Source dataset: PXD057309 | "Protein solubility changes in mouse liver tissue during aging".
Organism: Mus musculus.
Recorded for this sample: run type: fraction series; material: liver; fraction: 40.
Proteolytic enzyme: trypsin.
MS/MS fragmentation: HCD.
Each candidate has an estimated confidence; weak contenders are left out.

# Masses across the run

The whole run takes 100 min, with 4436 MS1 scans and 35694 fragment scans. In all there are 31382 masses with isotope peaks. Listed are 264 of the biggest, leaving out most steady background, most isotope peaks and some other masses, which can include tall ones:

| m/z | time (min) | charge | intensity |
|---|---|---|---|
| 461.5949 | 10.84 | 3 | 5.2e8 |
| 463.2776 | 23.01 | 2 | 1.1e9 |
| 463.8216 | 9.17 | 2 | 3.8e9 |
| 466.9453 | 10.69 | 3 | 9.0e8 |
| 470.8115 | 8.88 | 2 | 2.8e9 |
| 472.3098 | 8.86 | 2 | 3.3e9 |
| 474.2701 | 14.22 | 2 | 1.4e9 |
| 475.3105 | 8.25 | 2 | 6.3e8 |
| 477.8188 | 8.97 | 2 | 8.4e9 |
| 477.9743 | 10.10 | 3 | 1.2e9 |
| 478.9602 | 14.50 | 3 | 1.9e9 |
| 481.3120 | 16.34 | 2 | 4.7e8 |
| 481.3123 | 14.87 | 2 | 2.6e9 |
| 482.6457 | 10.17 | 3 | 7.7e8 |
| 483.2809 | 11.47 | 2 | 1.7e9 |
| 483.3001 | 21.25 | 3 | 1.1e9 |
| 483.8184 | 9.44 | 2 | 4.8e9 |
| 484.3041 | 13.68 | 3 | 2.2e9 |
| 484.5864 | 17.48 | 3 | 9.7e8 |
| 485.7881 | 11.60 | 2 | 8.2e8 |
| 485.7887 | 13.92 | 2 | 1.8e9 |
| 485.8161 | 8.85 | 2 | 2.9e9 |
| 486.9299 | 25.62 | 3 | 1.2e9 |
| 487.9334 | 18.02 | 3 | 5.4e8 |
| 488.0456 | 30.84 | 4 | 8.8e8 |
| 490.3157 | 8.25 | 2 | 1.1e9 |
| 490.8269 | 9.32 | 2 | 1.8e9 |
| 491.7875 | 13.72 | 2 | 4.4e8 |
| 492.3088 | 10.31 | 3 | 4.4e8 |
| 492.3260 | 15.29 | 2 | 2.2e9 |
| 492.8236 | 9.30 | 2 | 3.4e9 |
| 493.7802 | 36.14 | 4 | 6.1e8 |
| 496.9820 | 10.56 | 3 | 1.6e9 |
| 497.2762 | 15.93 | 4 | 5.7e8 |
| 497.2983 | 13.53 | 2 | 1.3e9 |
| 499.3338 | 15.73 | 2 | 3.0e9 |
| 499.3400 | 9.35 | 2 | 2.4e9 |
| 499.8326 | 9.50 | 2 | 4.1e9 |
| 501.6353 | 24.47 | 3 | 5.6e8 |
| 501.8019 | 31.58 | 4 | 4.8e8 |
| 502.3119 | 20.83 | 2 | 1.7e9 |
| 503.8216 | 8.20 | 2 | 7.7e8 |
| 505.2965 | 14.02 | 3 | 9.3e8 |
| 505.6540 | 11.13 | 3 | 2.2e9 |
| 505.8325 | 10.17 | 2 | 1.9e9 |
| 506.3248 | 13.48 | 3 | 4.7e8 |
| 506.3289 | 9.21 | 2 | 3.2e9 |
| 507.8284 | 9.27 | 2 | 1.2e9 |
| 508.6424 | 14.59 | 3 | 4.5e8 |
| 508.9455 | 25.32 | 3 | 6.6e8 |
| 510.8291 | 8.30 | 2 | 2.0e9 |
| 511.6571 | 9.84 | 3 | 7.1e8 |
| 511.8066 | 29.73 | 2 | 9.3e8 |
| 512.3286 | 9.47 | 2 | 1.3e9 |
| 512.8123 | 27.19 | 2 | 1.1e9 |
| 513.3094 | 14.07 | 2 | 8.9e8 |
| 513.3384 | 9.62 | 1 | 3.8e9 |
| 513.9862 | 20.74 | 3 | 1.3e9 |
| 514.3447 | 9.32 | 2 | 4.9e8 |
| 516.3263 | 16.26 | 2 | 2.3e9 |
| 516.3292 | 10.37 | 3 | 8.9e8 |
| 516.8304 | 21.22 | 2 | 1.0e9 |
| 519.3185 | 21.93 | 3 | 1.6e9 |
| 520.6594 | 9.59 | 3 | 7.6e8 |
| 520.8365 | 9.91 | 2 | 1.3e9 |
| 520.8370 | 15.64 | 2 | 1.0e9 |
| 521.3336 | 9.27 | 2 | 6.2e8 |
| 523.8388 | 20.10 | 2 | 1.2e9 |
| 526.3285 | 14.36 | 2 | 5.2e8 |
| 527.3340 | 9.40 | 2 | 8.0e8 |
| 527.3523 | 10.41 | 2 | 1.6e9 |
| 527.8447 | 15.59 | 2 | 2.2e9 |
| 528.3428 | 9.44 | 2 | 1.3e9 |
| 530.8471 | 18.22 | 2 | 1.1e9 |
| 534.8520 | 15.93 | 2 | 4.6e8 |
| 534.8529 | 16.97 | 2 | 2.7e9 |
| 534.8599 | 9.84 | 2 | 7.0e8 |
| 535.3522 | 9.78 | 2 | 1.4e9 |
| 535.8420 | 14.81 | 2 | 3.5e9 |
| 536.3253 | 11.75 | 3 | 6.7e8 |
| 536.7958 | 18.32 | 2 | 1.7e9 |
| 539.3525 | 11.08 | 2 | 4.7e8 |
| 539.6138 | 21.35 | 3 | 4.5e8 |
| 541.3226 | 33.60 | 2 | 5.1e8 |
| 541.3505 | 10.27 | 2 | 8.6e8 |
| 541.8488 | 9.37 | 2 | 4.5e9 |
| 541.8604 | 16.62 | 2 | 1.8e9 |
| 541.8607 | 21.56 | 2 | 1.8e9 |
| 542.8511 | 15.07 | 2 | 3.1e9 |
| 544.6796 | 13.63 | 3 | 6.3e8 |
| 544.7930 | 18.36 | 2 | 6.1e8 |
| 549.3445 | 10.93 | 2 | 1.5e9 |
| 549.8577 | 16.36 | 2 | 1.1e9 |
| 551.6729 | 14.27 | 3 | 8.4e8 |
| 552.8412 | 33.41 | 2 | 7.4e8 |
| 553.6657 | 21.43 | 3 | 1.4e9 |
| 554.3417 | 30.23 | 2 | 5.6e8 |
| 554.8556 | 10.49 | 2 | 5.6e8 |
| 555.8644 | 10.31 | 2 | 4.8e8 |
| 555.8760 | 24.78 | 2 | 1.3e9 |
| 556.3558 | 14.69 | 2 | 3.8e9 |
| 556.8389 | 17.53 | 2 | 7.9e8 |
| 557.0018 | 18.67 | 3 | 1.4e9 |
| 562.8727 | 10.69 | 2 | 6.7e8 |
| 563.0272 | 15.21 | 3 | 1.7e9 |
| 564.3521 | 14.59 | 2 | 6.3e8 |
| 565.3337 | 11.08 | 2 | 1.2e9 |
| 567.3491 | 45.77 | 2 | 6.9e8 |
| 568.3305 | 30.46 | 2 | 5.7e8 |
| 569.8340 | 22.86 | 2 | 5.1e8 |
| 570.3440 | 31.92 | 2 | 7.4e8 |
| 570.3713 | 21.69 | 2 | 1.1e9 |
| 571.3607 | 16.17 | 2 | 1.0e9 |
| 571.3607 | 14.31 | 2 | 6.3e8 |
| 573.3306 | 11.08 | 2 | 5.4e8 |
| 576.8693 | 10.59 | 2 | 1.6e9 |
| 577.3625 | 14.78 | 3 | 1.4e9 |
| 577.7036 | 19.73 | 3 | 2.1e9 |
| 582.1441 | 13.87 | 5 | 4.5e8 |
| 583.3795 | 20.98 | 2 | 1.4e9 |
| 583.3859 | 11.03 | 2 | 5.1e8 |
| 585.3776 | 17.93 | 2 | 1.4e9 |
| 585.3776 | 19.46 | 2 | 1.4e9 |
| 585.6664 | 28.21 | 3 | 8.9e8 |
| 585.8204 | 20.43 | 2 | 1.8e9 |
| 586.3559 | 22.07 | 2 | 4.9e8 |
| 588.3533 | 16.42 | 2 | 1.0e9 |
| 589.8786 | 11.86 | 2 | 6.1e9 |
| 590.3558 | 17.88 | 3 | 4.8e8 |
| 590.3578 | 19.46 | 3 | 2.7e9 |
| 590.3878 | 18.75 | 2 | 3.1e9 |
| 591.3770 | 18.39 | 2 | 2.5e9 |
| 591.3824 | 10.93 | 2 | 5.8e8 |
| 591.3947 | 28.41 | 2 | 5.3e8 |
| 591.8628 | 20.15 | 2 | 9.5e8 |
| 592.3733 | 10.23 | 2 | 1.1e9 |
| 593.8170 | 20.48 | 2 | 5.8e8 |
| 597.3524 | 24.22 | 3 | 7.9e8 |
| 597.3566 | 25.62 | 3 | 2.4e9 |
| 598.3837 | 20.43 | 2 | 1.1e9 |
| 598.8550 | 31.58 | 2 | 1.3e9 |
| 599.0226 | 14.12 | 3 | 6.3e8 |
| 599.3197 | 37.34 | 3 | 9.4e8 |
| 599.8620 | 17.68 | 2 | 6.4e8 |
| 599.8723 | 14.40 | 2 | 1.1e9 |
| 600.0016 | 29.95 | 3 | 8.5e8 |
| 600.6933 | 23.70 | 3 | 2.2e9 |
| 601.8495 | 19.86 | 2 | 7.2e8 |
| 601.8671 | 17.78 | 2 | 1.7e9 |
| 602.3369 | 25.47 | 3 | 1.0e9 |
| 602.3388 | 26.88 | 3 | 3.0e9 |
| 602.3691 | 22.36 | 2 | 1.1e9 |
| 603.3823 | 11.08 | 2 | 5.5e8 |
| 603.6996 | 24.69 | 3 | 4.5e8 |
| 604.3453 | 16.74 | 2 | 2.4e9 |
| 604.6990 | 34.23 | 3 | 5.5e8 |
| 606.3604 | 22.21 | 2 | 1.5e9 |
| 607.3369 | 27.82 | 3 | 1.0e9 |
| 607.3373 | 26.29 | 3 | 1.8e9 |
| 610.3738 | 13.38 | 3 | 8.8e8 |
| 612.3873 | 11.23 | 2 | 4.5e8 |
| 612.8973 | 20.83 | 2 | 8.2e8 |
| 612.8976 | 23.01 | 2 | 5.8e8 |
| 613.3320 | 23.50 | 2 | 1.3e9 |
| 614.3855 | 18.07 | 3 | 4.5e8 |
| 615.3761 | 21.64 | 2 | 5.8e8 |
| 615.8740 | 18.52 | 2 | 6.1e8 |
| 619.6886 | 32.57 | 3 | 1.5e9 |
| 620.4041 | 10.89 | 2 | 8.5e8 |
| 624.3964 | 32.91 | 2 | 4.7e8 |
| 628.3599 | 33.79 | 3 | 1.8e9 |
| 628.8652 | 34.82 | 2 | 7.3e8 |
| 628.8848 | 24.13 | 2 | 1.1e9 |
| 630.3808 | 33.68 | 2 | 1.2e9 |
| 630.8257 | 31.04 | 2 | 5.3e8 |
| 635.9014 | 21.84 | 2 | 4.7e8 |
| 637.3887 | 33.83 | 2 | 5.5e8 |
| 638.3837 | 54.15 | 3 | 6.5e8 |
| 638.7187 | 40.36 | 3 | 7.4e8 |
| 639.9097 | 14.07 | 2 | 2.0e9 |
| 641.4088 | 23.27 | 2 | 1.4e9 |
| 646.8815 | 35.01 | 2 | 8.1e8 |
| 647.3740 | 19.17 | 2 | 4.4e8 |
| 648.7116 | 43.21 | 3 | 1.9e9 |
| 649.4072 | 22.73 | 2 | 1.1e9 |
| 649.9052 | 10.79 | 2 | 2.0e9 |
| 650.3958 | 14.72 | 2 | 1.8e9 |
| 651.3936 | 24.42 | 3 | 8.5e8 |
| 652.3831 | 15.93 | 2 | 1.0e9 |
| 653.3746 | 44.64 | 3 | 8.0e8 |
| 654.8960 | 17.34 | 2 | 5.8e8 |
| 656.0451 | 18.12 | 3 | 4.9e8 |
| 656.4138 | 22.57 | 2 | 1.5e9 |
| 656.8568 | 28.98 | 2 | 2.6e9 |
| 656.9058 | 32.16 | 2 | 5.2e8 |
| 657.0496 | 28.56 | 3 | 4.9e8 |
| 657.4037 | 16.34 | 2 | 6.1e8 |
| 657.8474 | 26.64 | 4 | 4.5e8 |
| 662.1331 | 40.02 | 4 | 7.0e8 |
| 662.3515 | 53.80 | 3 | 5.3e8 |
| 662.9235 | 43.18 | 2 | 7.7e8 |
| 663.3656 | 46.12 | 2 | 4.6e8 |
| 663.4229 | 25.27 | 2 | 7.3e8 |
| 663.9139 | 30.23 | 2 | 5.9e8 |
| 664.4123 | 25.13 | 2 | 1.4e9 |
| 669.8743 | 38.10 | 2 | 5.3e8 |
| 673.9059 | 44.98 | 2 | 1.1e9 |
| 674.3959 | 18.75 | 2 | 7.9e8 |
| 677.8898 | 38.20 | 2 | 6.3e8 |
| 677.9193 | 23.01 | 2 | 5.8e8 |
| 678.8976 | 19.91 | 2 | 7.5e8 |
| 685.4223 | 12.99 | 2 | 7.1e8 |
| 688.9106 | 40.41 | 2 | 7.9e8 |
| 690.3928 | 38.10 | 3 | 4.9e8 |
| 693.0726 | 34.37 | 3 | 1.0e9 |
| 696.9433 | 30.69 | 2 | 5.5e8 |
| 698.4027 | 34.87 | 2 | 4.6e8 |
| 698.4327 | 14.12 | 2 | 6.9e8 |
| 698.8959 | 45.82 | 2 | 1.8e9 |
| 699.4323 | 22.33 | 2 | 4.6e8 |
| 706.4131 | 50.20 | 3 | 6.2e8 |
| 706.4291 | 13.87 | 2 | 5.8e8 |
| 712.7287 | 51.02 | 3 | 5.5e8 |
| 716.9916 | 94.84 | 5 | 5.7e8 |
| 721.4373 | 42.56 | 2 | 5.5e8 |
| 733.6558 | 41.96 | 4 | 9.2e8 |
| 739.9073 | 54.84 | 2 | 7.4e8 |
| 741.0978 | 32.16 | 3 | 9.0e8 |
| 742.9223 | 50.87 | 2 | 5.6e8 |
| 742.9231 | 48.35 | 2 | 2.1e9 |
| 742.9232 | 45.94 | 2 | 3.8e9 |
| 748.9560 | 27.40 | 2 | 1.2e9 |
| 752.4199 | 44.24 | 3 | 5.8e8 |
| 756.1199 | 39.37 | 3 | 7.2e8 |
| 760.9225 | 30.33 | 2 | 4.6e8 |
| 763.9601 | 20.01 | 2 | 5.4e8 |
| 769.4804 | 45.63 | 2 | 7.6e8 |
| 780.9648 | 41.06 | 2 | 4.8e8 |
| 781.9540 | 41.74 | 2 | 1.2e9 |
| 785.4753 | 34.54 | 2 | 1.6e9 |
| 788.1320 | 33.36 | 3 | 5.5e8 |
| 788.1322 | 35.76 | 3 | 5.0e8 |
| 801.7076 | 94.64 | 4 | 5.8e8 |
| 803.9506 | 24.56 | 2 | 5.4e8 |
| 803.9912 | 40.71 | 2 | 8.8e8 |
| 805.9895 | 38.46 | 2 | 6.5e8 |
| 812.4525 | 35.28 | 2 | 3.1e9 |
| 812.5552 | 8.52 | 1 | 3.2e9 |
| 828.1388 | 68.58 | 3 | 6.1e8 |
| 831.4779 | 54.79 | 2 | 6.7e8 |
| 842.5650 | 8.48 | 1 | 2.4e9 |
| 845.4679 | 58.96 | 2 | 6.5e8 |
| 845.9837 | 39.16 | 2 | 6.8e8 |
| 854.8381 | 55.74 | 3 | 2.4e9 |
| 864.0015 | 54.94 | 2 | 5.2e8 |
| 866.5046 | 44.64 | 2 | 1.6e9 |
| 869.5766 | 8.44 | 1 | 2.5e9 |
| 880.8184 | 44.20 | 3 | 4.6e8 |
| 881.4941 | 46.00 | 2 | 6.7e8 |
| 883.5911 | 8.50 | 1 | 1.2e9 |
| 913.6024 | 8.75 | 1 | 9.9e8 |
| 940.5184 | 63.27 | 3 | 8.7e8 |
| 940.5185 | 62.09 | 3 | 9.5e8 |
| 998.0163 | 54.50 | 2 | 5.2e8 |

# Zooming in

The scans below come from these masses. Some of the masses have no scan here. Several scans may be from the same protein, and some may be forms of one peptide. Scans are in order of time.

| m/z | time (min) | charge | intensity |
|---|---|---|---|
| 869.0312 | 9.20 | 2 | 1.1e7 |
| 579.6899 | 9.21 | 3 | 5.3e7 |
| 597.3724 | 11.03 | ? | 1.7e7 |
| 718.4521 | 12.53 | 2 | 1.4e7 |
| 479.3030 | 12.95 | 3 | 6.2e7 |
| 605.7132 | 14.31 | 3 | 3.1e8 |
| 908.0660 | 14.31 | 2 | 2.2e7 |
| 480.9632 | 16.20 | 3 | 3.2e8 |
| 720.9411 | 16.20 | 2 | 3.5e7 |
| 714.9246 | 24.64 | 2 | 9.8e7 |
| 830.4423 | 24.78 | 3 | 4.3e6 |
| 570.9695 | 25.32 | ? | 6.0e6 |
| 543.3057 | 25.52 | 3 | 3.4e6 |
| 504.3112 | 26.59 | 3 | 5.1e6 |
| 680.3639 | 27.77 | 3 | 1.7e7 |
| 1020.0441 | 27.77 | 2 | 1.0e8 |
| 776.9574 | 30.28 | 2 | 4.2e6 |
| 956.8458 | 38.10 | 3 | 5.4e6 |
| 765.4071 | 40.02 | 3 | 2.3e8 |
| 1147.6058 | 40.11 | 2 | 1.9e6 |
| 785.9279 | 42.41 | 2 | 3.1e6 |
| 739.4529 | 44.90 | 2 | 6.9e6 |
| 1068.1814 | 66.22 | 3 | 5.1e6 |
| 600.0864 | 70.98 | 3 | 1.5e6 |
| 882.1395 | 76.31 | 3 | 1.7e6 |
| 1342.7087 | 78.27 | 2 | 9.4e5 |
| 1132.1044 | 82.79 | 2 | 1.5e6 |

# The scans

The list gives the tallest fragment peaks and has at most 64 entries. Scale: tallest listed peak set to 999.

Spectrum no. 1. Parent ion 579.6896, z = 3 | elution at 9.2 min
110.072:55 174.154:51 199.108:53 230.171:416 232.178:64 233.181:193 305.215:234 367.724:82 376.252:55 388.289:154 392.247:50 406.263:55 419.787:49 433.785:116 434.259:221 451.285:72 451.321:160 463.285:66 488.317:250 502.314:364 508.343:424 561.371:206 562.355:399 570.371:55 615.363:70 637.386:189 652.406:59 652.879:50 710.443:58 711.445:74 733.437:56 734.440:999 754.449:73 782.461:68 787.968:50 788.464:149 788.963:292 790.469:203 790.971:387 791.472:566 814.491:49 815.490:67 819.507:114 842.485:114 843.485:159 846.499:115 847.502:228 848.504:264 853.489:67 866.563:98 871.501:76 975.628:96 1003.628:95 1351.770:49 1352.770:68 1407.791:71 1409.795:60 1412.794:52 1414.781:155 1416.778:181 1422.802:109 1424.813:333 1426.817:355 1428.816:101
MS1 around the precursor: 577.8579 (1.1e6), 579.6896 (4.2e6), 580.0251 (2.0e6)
Proposed peptides:
1) (tmtpro)-EK(tmtpro)HPEGK(tmtpro) (confident)
From: ATP-citrate synthase (Acly, Q91V92)
Fragment annotation: 451.32 y1; 508.34 y2; 637.39 y3; 734.44 y4; 367.72 y4^2; 871.50 y5; 652.41 y6^2; 434.26 b1; 866.56 b2; 433.79 b2^2; 1003.63 b3; 502.31 b3^2; 615.36 b5^2; 853.49 y5-H2O; 406.26 a1; 975.63 a3; 110.07 imm(H); 305.22 tag ion

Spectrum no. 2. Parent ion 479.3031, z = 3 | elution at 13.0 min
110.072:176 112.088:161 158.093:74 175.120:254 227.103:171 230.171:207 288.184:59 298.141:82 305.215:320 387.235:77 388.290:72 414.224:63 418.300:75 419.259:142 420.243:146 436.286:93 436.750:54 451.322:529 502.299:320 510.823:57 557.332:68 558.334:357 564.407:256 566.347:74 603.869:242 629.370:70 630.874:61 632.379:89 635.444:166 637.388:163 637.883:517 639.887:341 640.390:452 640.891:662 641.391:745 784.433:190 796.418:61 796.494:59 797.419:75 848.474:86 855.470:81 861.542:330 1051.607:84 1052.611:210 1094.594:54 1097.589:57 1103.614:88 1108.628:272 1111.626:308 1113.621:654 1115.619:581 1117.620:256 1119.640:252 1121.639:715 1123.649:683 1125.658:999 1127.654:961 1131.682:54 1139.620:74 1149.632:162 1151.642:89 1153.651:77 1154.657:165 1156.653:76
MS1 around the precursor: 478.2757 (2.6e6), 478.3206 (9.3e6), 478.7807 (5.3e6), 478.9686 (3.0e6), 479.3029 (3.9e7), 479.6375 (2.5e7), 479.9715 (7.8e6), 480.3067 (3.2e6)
Proposed peptides:
1) (tmtpro)-NRPEALK(tmtpro) (probable)
From: Methionine-R-sulfoxide reductase B1 (Msrb1, Q9JLC3)
Fragment annotation: 451.32 y1; 564.41 y2; 635.44 y3; 861.54 y5; 419.26 b1; 288.18 b2^2; 436.75 b5^2; 558.33 b2-NH3; 784.43 b4-NH3; 855.47 b5-NH3; 112.09 imm(R-NH3); 305.22 tag ion

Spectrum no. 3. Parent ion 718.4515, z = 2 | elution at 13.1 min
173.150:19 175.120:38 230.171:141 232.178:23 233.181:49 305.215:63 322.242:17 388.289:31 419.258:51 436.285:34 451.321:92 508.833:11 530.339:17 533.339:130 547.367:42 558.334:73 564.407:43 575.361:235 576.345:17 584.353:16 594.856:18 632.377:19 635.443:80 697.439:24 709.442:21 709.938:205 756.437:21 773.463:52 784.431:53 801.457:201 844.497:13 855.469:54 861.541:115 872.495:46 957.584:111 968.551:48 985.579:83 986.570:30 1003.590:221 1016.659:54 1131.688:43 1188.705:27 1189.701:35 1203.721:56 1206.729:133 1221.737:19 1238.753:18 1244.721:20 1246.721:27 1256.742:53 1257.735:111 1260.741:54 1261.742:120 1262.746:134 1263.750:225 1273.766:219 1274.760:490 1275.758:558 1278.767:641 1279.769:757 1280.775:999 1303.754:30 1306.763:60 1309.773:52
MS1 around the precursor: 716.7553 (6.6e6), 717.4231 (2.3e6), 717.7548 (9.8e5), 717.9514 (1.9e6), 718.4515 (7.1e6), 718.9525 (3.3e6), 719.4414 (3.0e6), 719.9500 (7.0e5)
The same neutral mass as scan 2, in a different charge state and at about the same time. Shared peaks include scan 2's b1, y1, y2, y3 and y5.
Proposed peptides:
1) (tmtpro)-NRPEALK(tmtpro) (confident)
From: Methionine-R-sulfoxide reductase B1 (Msrb1, Q9JLC3)
Fragment annotation: 451.32 y1; 564.41 y2; 635.44 y3; 861.54 y5; 419.26 b1; 575.36 b2; 801.46 b4; 872.50 b5; 985.58 b6; 558.33 b2-NH3; 784.43 b4-NH3; 855.47 b5-NH3; 968.55 b6-NH3; 547.37 a2; 773.46 a4; 844.50 a5; 957.58 a6; 709.44 precursor-H2O^2; 709.94 precursor-NH3^2; 305.22 tag ion

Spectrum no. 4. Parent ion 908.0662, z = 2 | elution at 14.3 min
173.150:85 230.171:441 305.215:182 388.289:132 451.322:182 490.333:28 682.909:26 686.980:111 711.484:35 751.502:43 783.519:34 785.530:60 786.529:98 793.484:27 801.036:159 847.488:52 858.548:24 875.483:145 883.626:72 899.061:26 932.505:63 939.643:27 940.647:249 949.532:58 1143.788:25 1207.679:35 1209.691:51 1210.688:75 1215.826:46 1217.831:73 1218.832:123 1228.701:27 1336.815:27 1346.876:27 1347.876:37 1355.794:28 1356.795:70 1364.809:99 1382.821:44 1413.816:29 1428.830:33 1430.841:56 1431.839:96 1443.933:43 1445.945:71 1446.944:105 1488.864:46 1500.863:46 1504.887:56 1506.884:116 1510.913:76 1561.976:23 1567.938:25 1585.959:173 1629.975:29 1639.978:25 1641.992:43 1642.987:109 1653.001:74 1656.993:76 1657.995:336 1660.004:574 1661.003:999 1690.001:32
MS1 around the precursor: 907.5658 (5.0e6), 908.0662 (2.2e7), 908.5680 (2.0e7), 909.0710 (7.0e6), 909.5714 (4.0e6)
Proposed peptides:
1) (ac)-GDVEK(tmtpro)GK(tmtpro)K(tmtpro) (confident)
From: Cytochrome c, somatic (Cycs, P62897)
Fragment annotation: 451.32 y1; 883.63 y2; 940.65 y3; 686.98 y4^2; 751.50 y5^2; 801.04 y6^2; 858.55 y7^2; 875.48 b5; 932.51 b6; 1364.81 b7; 682.91 b7^2; 847.49 a5; 1336.82 a7; 899.06 precursor-H2O^2; 305.22 tag ion

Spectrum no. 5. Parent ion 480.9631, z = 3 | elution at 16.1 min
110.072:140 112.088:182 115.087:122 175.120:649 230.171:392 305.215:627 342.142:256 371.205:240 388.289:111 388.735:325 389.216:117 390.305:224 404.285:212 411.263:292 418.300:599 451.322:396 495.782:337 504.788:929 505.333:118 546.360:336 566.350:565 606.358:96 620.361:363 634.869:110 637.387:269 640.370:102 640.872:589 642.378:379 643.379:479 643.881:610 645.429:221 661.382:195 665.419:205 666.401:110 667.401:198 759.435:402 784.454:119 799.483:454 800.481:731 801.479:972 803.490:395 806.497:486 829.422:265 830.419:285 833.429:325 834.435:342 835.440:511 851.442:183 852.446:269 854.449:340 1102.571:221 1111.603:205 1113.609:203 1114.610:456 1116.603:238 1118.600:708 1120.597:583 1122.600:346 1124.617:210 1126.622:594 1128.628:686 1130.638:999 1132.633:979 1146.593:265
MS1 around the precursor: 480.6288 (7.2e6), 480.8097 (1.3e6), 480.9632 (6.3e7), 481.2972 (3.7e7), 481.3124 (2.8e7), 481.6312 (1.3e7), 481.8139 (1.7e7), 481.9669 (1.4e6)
Proposed peptides:
1) (tmtpro)-LSDRVDK(tmtpro) (confident)
From: Glyoxylate reductase/hydroxypyruvate reductase (Grhpr, Q91Z53)
Fragment annotation: 451.32 y1; 566.35 y2; 665.42 y3; 411.26 y4^2; 418.30 b1; 505.33 b2; 620.36 b3; 388.74 b4^2; 495.78 b6^2; 759.44 b4-NH3; 390.31 a1; 112.09 imm(R-NH3); 305.22 tag ion

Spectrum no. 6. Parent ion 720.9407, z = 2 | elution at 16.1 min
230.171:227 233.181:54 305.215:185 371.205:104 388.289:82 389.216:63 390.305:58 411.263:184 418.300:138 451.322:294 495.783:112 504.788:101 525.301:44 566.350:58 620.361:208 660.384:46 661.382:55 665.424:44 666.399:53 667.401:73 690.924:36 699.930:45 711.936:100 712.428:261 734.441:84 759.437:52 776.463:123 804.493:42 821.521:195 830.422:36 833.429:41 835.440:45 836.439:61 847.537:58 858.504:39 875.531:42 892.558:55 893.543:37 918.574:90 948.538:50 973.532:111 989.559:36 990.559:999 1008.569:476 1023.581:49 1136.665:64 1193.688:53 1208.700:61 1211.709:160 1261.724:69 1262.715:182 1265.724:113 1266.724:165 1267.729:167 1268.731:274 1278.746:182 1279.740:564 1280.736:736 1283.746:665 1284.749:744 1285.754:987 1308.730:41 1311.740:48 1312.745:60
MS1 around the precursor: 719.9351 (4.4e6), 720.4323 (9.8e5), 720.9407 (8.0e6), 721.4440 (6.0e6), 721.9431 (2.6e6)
Same neutral mass as scan 5, at another charge and at about the same time. Shared peaks include that scan's b1, b3, b6^2, y1, y2, y3 and y4^2.
Proposed peptides:
1) (tmtpro)-LSDRVDK(tmtpro) (confident)
From: Glyoxylate reductase/hydroxypyruvate reductase (Grhpr, Q91Z53)
Fragment annotation: 451.32 y1; 566.35 y2; 665.42 y3; 821.52 y4; 411.26 y4^2; 1023.58 y6; 418.30 b1; 620.36 b3; 776.46 b4; 875.53 b5; 990.56 b6; 495.78 b6^2; 804.49 y4-NH3; 759.44 b4-NH3; 858.50 b5-NH3; 973.53 b6-NH3; 390.31 a1; 847.54 a5; 711.94 precursor-H2O^2; 712.43 precursor-NH3^2; 371.21 int DRV; 305.22 tag ion

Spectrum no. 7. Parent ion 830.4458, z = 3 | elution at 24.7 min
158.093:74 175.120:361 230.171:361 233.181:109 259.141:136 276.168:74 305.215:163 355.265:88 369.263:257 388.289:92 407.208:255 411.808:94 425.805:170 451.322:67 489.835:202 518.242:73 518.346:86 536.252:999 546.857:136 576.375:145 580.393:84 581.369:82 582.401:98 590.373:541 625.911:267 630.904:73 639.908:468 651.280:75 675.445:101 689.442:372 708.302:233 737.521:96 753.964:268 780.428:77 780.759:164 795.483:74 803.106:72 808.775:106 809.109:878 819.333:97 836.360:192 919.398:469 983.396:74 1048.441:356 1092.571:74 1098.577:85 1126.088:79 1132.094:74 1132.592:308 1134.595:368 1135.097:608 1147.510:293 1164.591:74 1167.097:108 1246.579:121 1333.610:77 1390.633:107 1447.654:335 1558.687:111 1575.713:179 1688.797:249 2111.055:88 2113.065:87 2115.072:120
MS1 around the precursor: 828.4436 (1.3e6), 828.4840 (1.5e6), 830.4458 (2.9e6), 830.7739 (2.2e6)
Proposed peptides:
1) (tmtpro)-K(tmtpro)IQGGSVVEM(ox)QGDEMTR (confident)
From: Isocitrate dehydrogenase [NADP] cytoplasmic (Idh1, O88844)
Fragment annotation: 175.12 y1; 276.17 y2; 407.21 y3; 536.25 y4; 651.28 y5; 708.30 y6; 836.36 y7; 983.40 y8; 737.52 b1; 369.26 b1^2; 425.81 b2^2; 489.84 b3^2; 518.35 b4^2; 546.86 b5^2; 590.37 b6^2; 639.91 b7^2; 689.44 b8^2; 753.96 b9^2; 158.09 y1-NH3; 259.14 y2-NH3; 518.24 y4-H2O; 819.33 y7-NH3; 919.40 y8-CH4SO; 1048.44 y9-CH4SO; 1147.51 y10-CH4SO; 1246.58 y11-CH4SO; 1333.61 y12-CH4SO; 1390.63 y13-CH4SO; 1447.65 y14-CH4SO; 1575.71 y15-CH4SO; 1688.80 y16-CH4SO; 581.37 b6-H2O^2; 630.90 b7-H2O^2; 1098.58 b15-H2O^2; 809.11 precursor-CH4SO^3; 305.22 tag ion

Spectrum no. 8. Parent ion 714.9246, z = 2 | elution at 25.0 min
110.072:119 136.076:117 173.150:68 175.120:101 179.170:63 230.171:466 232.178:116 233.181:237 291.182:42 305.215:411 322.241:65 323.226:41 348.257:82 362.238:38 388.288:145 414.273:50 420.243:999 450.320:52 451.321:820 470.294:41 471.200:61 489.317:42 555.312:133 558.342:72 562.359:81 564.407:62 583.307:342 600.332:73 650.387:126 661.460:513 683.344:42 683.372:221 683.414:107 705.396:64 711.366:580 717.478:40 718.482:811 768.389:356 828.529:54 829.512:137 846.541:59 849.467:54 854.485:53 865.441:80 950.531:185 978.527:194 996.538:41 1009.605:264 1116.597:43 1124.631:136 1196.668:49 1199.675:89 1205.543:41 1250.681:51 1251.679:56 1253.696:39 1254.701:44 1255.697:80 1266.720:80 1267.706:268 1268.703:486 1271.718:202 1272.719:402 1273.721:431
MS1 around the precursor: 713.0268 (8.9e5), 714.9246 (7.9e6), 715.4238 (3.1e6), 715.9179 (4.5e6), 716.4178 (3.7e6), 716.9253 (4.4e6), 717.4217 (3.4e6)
Proposed peptides:
1) (tmtpro)-DYQGPLK(tmtpro) (confident)
From: ATP-citrate synthase (Acly, Q91V92)
Fragment annotation: 451.32 y1; 564.41 y2; 661.46 y3; 718.48 y4; 846.54 y5; 1009.61 y6; 420.24 b1; 583.31 b2; 711.37 b3; 768.39 b4; 865.44 b5; 978.53 b6; 829.51 y5-NH3; 555.31 a2; 683.37 a3; 950.53 a6; 136.08 imm(Y); 305.22 tag ion

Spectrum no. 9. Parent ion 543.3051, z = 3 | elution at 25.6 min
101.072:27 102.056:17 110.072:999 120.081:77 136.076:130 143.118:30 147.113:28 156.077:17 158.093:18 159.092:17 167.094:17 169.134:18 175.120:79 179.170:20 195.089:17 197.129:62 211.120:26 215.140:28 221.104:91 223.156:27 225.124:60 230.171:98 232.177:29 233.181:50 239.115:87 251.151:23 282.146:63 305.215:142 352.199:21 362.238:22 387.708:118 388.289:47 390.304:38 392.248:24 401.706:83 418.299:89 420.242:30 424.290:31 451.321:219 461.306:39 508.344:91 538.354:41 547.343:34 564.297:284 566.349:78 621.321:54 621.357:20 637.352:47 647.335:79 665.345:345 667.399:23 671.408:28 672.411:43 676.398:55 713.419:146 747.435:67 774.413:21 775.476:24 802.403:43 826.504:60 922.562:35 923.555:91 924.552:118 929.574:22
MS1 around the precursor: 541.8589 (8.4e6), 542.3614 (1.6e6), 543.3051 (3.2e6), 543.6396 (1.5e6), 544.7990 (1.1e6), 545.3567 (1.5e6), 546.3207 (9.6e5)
Proposed peptides:
1) (tmtpro)-SGDTHLFDK(tmtpro) (confident)
From: Phosphatidylinositol-3,5-bisphosphate 3-phosphatase MTMR14 (Mtmr14, Q8VEL2)
Fragment annotation: 451.32 y1; 566.35 y2; 713.42 y3; 826.50 y4; 392.25 b1; 564.30 b3; 665.35 b4; 802.40 b5; 401.71 b5^2; 647.34 b4-H2O; 637.35 a4; 774.41 a5; 211.12 int TH-CO; 221.10 int TH-H2O; 223.16 int HL-CO; 239.12 int TH; 251.15 int HL; 352.20 int THL; 110.07 imm(H); 120.08 imm(F); 305.22 tag ion

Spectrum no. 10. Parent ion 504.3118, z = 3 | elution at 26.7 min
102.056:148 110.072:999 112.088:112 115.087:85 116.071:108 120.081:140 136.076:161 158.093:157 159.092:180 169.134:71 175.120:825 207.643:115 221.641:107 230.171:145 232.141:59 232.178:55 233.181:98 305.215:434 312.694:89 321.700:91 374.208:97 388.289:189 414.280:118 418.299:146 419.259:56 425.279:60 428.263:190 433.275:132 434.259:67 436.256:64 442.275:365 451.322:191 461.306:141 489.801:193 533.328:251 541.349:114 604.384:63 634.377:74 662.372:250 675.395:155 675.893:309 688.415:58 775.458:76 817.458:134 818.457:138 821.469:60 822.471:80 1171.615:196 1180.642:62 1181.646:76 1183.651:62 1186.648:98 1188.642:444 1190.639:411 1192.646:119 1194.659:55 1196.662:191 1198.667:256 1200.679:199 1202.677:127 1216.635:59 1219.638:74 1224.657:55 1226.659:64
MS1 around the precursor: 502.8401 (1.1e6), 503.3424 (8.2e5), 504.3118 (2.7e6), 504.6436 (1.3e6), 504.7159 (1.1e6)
Proposed peptides:
1) (tmtpro)-LDELK(tmtpro)ER (confident)
From: 26S proteasome non-ATPase regulatory subunit 10 (Psmd10, Q9Z2X2)
Fragment annotation: 175.12 y1; 425.28 y4^2; 489.80 y5^2; 418.30 b1; 533.33 b2; 662.37 b3; 775.46 b4; 604.38 b5^2; 158.09 y1-NH3; 634.38 a3; 102.06 imm(E); 112.09 imm(R-NH3); 305.22 tag ion

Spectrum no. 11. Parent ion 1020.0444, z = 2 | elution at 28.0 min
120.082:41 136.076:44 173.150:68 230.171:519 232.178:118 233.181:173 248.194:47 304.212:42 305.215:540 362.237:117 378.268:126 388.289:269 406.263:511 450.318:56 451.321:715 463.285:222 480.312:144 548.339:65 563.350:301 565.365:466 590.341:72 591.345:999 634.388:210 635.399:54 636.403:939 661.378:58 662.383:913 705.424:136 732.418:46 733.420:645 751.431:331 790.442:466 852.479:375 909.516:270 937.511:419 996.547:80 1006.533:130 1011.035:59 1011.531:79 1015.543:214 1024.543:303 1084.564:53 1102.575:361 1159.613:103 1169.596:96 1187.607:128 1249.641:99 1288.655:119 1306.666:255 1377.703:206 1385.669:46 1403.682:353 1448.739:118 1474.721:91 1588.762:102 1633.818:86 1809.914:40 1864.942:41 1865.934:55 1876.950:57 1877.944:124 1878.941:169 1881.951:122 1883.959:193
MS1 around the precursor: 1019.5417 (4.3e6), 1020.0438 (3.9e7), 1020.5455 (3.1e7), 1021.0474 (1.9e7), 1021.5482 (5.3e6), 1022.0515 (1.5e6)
Proposed peptides:
1) (tmtpro)-TGQAAGFSYTDANK(tmtpro) (confident)
From: Cytochrome c, somatic (Cycs, P62897)
Fragment annotation: 451.32 y1; 565.37 y2; 636.40 y3; 751.43 y4; 852.48 y5; 1015.54 y6; 1102.58 y7; 1249.64 y8; 1306.67 y9; 1377.70 y10; 1448.74 y11; 1633.82 y13; 406.26 b1; 463.29 b2; 591.35 b3; 662.38 b4; 733.42 b5; 790.44 b6; 937.51 b7; 1024.54 b8; 1187.61 b9; 1288.66 b10; 1403.68 b11; 1474.72 b12; 1588.76 b13; 548.34 y2-NH3; 1084.56 y7-H2O; 1006.53 b8-H2O; 1169.60 b9-H2O; 1385.67 b11-H2O; 378.27 a1; 563.35 a3; 634.39 a4; 705.42 a5; 909.52 a7; 996.55 a8; 1159.61 a9; 1011.04 precursor-H2O^2; 1011.53 precursor-NH3^2; 120.08 imm(F); 136.08 imm(Y); 305.22 tag ion

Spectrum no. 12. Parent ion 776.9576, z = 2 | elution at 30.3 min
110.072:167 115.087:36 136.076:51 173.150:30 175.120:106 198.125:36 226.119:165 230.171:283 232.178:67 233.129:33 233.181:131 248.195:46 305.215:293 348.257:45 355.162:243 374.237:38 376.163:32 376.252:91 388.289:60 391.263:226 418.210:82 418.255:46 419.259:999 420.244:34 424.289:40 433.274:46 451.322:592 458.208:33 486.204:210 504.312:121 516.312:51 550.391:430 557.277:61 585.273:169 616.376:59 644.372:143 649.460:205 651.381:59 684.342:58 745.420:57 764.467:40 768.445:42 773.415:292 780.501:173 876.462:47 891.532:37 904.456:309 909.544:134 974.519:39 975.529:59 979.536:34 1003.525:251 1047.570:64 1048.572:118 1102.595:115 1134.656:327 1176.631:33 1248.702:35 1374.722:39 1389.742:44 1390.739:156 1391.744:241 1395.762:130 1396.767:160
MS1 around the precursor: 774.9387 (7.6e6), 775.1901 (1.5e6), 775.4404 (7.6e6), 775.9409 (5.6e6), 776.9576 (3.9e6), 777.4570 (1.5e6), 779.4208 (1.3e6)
Proposed peptides:
1) (tmtpro)-NPQEMVVK(tmtpro) (confident)
From: Activating signal cointegrator 1 (Trip4, Q9QXN3)
Fragment annotation: 451.32 y1; 550.39 y2; 649.46 y3; 780.50 y4; 909.54 y5; 1134.66 y7; 419.26 b1; 516.31 b2; 644.37 b3; 773.42 b4; 904.46 b5; 1003.53 b6; 1102.60 b7; 891.53 y5-H2O; 391.26 a1; 616.38 a3; 745.42 a4; 876.46 a5; 975.53 a6; 768.45 precursor-NH3^2; 198.13 int PQ-CO; 226.12 int PQ; 355.16 int PQE; 486.20 int PQEM; 585.27 int PQEMV; 684.34 int PQEMVV; 305.22 tag ion

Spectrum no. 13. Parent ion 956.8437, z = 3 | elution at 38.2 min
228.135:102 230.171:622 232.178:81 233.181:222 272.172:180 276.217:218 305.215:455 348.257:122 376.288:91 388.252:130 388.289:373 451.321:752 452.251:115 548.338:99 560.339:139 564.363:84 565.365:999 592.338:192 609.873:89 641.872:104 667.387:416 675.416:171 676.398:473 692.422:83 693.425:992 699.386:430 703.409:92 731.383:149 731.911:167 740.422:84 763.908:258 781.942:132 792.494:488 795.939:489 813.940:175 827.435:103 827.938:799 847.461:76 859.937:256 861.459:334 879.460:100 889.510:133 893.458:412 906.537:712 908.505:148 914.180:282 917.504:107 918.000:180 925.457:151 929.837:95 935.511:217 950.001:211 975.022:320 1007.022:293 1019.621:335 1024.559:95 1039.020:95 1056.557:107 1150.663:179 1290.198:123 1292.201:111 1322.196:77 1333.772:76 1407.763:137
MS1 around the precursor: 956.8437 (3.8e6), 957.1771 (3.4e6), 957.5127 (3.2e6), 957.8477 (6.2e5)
Proposed peptides:
1) (tmtpro)-M(ox)SM(ox)K(tmtpro)EVDEQMLNVQNK(tmtpro) (confident)
From: Tubulin beta-2A chain (Tubb2a, Q7TMM9) (or a close relative)
Fragment annotation: 451.32 y1; 565.37 y2; 693.43 y3; 792.49 y4; 906.54 y5; 1019.62 y6; 1150.66 y7; 1407.76 y9; 452.25 b1; 731.38 b7^2; 859.94 b9^2; 925.46 b10^2; 1039.02 b12^2; 548.34 y2-NH3; 675.42 y3-H2O; 676.40 y3-NH3; 889.51 y5-NH3; 935.51 precursor-CH4SO^3; 305.22 tag ion

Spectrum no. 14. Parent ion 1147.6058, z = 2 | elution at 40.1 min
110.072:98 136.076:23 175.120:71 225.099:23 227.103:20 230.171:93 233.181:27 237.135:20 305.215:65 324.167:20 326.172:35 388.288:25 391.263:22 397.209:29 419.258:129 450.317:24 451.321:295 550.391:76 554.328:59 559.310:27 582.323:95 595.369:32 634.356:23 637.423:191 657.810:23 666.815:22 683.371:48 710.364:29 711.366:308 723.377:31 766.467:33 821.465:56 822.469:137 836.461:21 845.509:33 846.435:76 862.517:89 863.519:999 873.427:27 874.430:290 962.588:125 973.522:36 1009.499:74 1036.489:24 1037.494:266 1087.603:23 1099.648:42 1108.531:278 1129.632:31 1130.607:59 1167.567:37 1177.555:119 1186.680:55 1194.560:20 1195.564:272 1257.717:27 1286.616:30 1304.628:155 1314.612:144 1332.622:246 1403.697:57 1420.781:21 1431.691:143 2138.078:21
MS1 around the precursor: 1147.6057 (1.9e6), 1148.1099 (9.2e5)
Proposed peptides:
1) (tmtpro)-NYEYYASHVPESVK(tmtpro) (confident)
From: 3'(2'),5'-bisphosphate nucleotidase 1 (Bpnt1, Q9Z0S1)
Fragment annotation: 451.32 y1; 550.39 y2; 637.42 y3; 766.47 y4; 863.52 y5; 962.59 y6; 1099.65 y7; 1186.68 y8; 1257.72 y9; 1420.78 y10; 419.26 b1; 582.32 b2; 711.37 b3; 874.43 b4; 1037.49 b5; 1108.53 b6; 1195.56 b7; 1332.62 b8; 666.82 b8^2; 1431.69 b9; 845.51 y5-H2O; 1177.56 b7-H2O; 1314.61 b8-H2O; 657.81 b8-H2O^2; 391.26 a1; 554.33 a2; 683.37 a3; 846.44 a4; 1009.50 a5; 1167.57 a7; 1304.63 a8; 1403.70 a9; 225.10 int SH; 227.10 int PE; 237.14 int HV; 324.17 int SHV; 326.17 int VPE; 110.07 imm(H); 136.08 imm(Y); 305.22 tag ion

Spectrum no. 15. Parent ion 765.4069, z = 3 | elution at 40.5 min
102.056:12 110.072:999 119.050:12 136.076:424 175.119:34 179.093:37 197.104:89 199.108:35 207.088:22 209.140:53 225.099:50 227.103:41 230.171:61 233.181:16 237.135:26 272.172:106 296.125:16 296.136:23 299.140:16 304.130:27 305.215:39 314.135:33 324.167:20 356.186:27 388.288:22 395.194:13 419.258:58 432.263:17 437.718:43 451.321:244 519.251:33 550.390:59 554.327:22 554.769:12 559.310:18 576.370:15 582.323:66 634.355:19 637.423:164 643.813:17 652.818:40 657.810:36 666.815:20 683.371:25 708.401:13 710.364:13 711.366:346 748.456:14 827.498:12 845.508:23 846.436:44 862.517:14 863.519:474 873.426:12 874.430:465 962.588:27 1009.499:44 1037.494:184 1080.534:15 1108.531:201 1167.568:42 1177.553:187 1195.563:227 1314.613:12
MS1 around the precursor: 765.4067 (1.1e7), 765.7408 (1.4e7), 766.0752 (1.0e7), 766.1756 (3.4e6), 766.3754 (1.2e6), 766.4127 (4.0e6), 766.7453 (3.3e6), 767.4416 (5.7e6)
The same neutral mass as scan 14, in a different charge state and at about the same time. The peaks in common include that scan's b6, b7, b8^2, y1, y2, y3, y5 and y6.
Proposed peptides:
1) (tmtpro)-NYEYYASHVPESVK(tmtpro) (confident)
From: 3'(2'),5'-bisphosphate nucleotidase 1 (Bpnt1, Q9Z0S1)
Fragment annotation: 451.32 y1; 550.39 y2; 637.42 y3; 863.52 y5; 432.26 y5^2; 962.59 y6; 419.26 b1; 582.32 b2; 711.37 b3; 874.43 b4; 1037.49 b5; 1108.53 b6; 1195.56 b7; 666.82 b8^2; 748.46 y4-H2O; 845.51 y5-H2O; 1177.55 b7-H2O; 1314.61 b8-H2O; 657.81 b8-H2O^2; 554.33 a2; 683.37 a3; 846.44 a4; 1009.50 a5; 1080.53 a6; 1167.57 a7; 197.10 int SH-CO; 199.11 int PE-CO; 207.09 int SH-H2O; 209.14 int HV-CO; 225.10 int SH; 227.10 int PE; 237.14 int HV; 296.13 int PES-H2O; 296.14 int ASH; 314.14 int PES; 324.17 int SHV; 102.06 imm(E); 110.07 imm(H); 136.08 imm(Y); 305.22 tag ion

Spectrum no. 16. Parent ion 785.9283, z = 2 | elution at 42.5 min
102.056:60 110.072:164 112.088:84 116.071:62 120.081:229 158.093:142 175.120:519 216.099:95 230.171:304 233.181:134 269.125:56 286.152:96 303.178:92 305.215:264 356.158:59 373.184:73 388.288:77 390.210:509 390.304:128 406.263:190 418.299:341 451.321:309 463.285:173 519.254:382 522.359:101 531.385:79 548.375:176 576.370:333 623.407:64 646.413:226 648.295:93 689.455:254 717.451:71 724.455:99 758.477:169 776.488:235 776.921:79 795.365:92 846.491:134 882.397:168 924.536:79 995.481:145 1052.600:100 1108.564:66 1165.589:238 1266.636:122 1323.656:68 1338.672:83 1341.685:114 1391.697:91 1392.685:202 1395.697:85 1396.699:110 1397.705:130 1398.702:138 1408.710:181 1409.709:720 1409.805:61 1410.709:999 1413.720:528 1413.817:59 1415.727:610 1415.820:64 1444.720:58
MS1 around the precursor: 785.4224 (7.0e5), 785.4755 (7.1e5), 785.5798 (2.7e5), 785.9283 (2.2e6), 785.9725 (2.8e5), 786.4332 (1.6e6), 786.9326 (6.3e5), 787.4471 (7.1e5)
Proposed peptides:
1) (tmtpro)-TGLLSFEESQR (confident)
From: Large subunit GTPase 1 homolog (Lsg1, Q3UM18)
Fragment annotation: 175.12 y1; 303.18 y2; 390.21 y3; 519.25 y4; 648.30 y5; 795.37 y6; 882.40 y7; 995.48 y8; 1108.56 y9; 1165.59 y10; 406.26 b1; 463.29 b2; 576.37 b3; 689.46 b4; 776.49 b5; 1052.60 b7; 158.09 y1-NH3; 286.15 y2-NH3; 373.18 y3-NH3; 758.48 b5-H2O; 548.38 a3; 776.92 precursor-H2O^2; 102.06 imm(E); 112.09 imm(R-NH3); 120.08 imm(F); 305.22 tag ion

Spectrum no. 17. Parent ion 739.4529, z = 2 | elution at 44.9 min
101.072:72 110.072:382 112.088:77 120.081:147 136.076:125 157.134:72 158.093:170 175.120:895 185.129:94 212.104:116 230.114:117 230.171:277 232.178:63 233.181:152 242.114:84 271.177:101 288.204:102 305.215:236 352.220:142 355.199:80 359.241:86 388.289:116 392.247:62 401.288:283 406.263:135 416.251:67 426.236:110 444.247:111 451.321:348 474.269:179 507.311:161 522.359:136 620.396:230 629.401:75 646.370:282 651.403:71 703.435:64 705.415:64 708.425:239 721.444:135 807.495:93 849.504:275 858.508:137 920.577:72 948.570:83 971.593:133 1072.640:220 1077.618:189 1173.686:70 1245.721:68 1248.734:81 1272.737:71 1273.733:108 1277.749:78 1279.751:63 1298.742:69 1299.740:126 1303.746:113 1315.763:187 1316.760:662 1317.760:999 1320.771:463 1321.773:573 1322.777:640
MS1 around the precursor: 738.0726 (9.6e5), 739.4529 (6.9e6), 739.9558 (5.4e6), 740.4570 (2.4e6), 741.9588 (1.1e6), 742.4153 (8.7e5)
Proposed peptides:
1) (tmtpro)-TTLTQVEIIR (confident)
From: Rho guanine nucleotide exchange factor 26 (Arhgef26, D3YYY8)
Fragment annotation: 175.12 y1; 288.20 y2; 401.29 y3; 629.40 y5; 858.51 y7; 971.59 y8; 1072.64 y9; 406.26 b1; 507.31 b2; 620.40 b3; 721.44 b4; 849.50 b5; 948.57 b6; 1077.62 b7; 158.09 y1-NH3; 271.18 y2-NH3; 703.44 b4-H2O; 920.58 a6; 444.25 int TLTQ; 101.07 imm(Q); 112.09 imm(R-NH3); 305.22 tag ion

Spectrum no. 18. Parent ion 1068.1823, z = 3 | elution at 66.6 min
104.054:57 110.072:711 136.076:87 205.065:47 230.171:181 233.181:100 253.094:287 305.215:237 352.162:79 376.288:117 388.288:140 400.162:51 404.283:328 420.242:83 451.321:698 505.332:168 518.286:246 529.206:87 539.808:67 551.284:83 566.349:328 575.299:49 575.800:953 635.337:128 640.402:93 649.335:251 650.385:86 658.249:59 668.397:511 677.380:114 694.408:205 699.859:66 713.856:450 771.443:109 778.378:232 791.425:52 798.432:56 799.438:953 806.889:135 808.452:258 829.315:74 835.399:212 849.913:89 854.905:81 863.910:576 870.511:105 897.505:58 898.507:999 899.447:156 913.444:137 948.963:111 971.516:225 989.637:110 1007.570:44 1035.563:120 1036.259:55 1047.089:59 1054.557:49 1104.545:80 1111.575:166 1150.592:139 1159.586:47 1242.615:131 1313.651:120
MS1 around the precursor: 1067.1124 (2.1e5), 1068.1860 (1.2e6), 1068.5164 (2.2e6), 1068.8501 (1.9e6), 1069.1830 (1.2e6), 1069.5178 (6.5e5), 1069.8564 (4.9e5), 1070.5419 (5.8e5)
Proposed peptides:
1) (tmtpro)-VTYMVHDFEEGGGVAM(ox)GMYNQDK(tmtpro) (probable)
From: Isocitrate dehydrogenase [NADP] cytoplasmic (Idh1, O88844)
Fragment annotation: 451.32 y1; 566.35 y2; 694.41 y3; 808.45 y4; 971.52 y5; 1159.59 y7; 404.28 b1; 505.33 b2; 668.40 b3; 799.44 b4; 898.51 b5; 1035.56 b6; 518.29 b6^2; 1150.59 b7; 575.80 b7^2; 649.34 b8^2; 713.86 b9^2; 778.38 b10^2; 806.89 b11^2; 835.40 b12^2; 863.91 b13^2; 913.44 b14^2; 948.96 b15^2; 677.38 y3-NH3; 791.43 y4-NH3; 1242.62 y8-CH4SO; 1313.65 y9-CH4SO; 650.39 b3-H2O; 854.91 b13-H2O^2; 376.29 a1; 640.40 a3; 771.44 a4; 870.51 a5; 1007.57 a6; 205.07 int M(ox)G; 253.09 int HD; 352.16 int VHD; 400.16 int HDF; 529.21 int HDFE; 104.05 imm(M); 110.07 imm(H); 136.08 imm(Y); 305.22 tag ion

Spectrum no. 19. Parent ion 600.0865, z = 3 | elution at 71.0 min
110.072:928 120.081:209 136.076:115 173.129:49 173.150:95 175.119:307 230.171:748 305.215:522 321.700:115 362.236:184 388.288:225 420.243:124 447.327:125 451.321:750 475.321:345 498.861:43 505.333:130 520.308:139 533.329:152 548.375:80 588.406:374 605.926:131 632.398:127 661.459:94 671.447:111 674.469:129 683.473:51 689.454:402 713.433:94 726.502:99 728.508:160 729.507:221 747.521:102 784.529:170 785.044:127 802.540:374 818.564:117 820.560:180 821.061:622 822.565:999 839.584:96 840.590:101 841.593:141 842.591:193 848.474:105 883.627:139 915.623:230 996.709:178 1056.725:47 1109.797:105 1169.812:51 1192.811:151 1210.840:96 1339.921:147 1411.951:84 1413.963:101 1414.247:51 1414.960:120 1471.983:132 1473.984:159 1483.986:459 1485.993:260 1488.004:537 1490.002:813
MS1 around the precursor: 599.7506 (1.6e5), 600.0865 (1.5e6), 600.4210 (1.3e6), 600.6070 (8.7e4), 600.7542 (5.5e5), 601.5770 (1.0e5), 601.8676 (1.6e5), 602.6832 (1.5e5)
Proposed peptides:
1) (tmtpro)-GLLTILK(tmtpro)K(tmtpro) (confident)
From: ADP-ribosylation factor-like protein 2 (Arl2, Q9D0J4)
Fragment annotation: 451.32 y1; 883.63 y2; 996.71 y3; 498.86 y3^2; 1109.80 y4; 1210.84 y5; 605.93 y5^2; 362.24 b1; 475.32 b2; 588.41 b3; 689.45 b4; 802.54 b5; 915.62 b6; 674.47 b7^2; 671.45 b4-H2O; 784.53 b5-H2O; 447.33 a2; 661.46 a4; 305.22 tag ion

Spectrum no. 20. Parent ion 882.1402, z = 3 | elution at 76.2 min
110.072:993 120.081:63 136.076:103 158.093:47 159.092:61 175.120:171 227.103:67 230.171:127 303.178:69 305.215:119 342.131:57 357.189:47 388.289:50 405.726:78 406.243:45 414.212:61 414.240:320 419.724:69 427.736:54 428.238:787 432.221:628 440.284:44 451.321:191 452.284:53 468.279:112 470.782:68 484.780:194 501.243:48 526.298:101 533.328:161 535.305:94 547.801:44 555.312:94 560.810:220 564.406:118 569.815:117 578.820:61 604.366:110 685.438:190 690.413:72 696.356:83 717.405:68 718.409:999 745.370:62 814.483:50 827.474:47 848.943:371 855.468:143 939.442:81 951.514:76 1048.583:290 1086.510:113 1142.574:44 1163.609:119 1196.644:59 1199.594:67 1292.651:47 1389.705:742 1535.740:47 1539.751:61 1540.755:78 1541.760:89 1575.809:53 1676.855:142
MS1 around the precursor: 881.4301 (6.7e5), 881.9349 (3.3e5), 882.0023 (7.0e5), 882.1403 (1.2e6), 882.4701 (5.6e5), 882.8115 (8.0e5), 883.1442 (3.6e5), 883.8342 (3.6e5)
Proposed peptides:
1) (tmtpro)-LDANHITSVPEDSFEGLVQLR (confident)
From: Leucine-rich repeat-containing G-protein coupled receptor 4 (Lgr4, A2ARI4)
Fragment annotation: 175.12 y1; 685.44 y6; 814.48 y7; 1048.58 y9; 1163.61 y10; 1292.65 y11; 1389.71 y12; 1575.81 y14; 1676.86 y15; 533.33 b2; 604.37 b3; 718.41 b4; 855.47 b5; 428.24 b5^2; 484.78 b6^2; 535.31 b7^2; 578.82 b8^2; 158.09 y1-NH3; 419.72 b5-NH3^2; 526.30 b7-H2O^2; 569.82 b8-H2O^2; 690.41 a4; 827.47 a5; 227.10 int PE; 342.13 int PED; 110.07 imm(H); 120.08 imm(F); 305.22 tag ion
Further peaks fit a co-eluting peptide: (tmtpro)-FEDENFILK(tmtpro)/2 at m/z 882.00, with 451.32 y1; 564.41 y2; 696.36 b3; 939.44 b5; 1086.51 b6; 1199.59 b7

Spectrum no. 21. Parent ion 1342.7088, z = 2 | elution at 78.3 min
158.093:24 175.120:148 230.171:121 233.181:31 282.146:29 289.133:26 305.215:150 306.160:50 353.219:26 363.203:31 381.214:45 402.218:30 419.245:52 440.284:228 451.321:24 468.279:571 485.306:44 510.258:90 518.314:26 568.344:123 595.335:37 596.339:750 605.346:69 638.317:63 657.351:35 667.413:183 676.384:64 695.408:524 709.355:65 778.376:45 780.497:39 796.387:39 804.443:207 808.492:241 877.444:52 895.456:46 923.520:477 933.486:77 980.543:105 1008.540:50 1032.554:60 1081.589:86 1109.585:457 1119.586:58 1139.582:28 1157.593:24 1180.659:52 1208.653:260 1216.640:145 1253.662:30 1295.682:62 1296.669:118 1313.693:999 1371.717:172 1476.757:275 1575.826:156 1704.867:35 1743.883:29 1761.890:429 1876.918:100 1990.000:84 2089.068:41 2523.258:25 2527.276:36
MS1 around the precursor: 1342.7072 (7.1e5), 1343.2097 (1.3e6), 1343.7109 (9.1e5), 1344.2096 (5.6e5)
Proposed peptides:
1) (tmtpro)-YQVLDGEVYPPSVEQASVLMR (confident)
From: Prostaglandin G/H synthase 1 (Ptgs1, P22437)
Fragment annotation: 175.12 y1; 306.16 y2; 419.25 y3; 518.31 y4; 605.35 y5; 676.38 y6; 804.44 y7; 933.49 y8; 1032.55 y9; 1119.59 y10; 1216.64 y11; 1313.69 y12; 657.35 y12^2; 1476.76 y13; 1575.83 y14; 1704.87 y15; 1761.89 y16; 1876.92 y17; 1990.00 y18; 2089.07 y19; 468.28 b1; 596.34 b2; 695.41 b3; 808.49 b4; 923.52 b5; 980.54 b6; 1109.59 b7; 1208.65 b8; 1371.72 b9; 158.09 y1-NH3; 289.13 y2-NH3; 402.22 y3-NH3; 1295.68 y12-H2O; 1296.67 y12-NH3; 1743.88 y16-H2O; 440.28 a1; 568.34 a2; 667.41 a3; 780.50 a4; 1081.59 a7; 1180.66 a8; 282.15 int PPS; 381.21 int PPSV; 510.26 int PPSVE; 638.32 int PPSVEQ; 305.22 tag ion

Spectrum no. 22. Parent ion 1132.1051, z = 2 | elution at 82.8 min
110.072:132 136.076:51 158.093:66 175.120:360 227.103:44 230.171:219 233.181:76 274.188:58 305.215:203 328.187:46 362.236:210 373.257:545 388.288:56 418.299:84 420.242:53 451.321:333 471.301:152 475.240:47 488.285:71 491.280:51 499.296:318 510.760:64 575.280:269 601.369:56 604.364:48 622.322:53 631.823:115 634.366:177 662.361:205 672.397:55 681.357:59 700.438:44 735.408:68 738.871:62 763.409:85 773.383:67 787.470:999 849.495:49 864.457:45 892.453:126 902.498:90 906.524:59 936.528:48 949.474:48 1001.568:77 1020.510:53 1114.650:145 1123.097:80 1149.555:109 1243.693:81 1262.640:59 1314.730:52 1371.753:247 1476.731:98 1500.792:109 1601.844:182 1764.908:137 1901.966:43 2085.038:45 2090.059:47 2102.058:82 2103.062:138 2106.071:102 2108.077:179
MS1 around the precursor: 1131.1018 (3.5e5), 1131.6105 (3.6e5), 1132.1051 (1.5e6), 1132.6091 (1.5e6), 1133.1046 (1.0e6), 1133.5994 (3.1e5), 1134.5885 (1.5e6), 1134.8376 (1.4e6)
Proposed peptides:
1) (tmtpro)-GHYTEGAELVDSVLDVVR (confident)
From: Tubulin beta-2A chain (Tubb2a, Q7TMM9) (or a close relative)
Fragment annotation: 175.12 y1; 274.19 y2; 373.26 y3; 488.29 y4; 601.37 y5; 700.44 y6; 787.47 y7; 902.50 y8; 1001.57 y9; 1114.65 y10; 1243.69 y11; 1314.73 y12; 1371.75 y13; 1500.79 y14; 1601.84 y15; 1764.91 y16; 1901.97 y17; 362.24 b1; 499.30 b2; 662.36 b3; 763.41 b4; 892.45 b5; 949.47 b6; 1020.51 b7; 1149.56 b8; 1262.64 b9; 631.82 b9^2; 681.36 b10^2; 1476.73 b11; 738.87 b11^2; 158.09 y1-NH3; 773.38 b12-H2O^2; 471.30 a2; 634.37 a3; 864.46 a5; 1123.10 precursor-H2O^2; 328.19 int LVD; 110.07 imm(H); 136.08 imm(Y); 305.22 tag ion

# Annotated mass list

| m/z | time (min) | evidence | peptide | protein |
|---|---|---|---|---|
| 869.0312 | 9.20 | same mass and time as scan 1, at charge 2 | (tmtpro)-EK(tmtpro)HPEGK(tmtpro) | Acly |
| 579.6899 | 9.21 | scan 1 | (tmtpro)-EK(tmtpro)HPEGK(tmtpro) | Acly |
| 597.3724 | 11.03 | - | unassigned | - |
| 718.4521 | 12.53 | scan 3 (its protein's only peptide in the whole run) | (tmtpro)-NRPEALK(tmtpro) | Msrb1 (rests on one peptide) |
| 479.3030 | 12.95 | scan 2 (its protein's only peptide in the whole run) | (tmtpro)-NRPEALK(tmtpro) | Msrb1 (rests on one peptide) |
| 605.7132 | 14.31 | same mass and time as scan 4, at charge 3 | (ac)-GDVEK(tmtpro)GK(tmtpro)K(tmtpro) | Cycs |
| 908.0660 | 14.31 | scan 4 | (ac)-GDVEK(tmtpro)GK(tmtpro)K(tmtpro) | Cycs |
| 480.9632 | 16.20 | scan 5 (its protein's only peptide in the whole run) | (tmtpro)-LSDRVDK(tmtpro) | Grhpr (rests on one peptide) |
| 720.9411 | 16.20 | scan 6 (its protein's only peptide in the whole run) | (tmtpro)-LSDRVDK(tmtpro) | Grhpr (rests on one peptide) |
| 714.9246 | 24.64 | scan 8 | (tmtpro)-DYQGPLK(tmtpro) | Acly |
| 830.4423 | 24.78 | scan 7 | (tmtpro)-K(tmtpro)IQGGSVVEM(ox)QGDEMTR | Idh1 |
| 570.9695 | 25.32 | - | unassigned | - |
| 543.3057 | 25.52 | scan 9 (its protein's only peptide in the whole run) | (tmtpro)-SGDTHLFDK(tmtpro) | Mtmr14 (rests on one peptide) |
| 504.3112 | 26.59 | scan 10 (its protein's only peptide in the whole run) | (tmtpro)-LDELK(tmtpro)ER | Psmd10 (rests on one peptide) |
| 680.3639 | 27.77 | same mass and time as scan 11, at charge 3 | (tmtpro)-TGQAAGFSYTDANK(tmtpro) | Cycs |
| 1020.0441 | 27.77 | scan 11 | (tmtpro)-TGQAAGFSYTDANK(tmtpro) | Cycs |
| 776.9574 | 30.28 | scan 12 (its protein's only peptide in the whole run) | (tmtpro)-NPQEMVVK(tmtpro) | Trip4 (rests on one peptide) |
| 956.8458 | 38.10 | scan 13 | (tmtpro)-M(ox)SM(ox)K(tmtpro)EVDEQMLNVQNK(tmtpro) | Tubb2a (or a close relative) |
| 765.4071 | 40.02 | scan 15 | (tmtpro)-NYEYYASHVPESVK(tmtpro) | Bpnt1 |
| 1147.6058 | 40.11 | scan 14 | (tmtpro)-NYEYYASHVPESVK(tmtpro) | Bpnt1 |
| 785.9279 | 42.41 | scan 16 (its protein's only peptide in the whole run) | (tmtpro)-TGLLSFEESQR | Lsg1 (rests on one peptide) |
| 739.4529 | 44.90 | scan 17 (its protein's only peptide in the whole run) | (tmtpro)-TTLTQVEIIR | Arhgef26 (rests on one peptide) |
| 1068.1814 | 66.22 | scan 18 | (tmtpro)-VTYMVHDFEEGGGVAM(ox)GMYNQDK(tmtpro) | Idh1 |
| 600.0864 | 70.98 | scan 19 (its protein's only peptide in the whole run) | (tmtpro)-GLLTILK(tmtpro)K(tmtpro) | Arl2 (rests on one peptide) |
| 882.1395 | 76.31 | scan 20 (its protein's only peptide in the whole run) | (tmtpro)-LDANHITSVPEDSFEGLVQLR | Lgr4 (rests on one peptide) |
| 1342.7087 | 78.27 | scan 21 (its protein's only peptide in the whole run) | (tmtpro)-YQVLDGEVYPPSVEQASVLMR | Ptgs1 (rests on one peptide) |
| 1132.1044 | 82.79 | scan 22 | (tmtpro)-GHYTEGAELVDSVLDVVR | Tubb2a (or a close relative) |

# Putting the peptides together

- Scans 1 and 8: 2 peptides of ATP-citrate synthase (Acly, Q91V92). These scans cover residues 330-336 and 363-369 of its 1091 residues.
- Scans 4 and 11: 2 peptides of Cytochrome c, somatic (Cycs, P62897). These scans cover residues 2-9 and 41-54 of its 105 residues.
- Scans 7 and 18: 2 peptides of Isocitrate dehydrogenase [NADP] cytoplasmic (Idh1, O88844). These scans cover residues 4-20 and 165-187 of its 414 residues.
- Scans 13 and 22: 2 peptides of Tubulin beta-2A chain (Tubb2a, Q7TMM9). These scans cover residues 104-121 and 321-336 of its 445 residues. Each could also come from a close relative.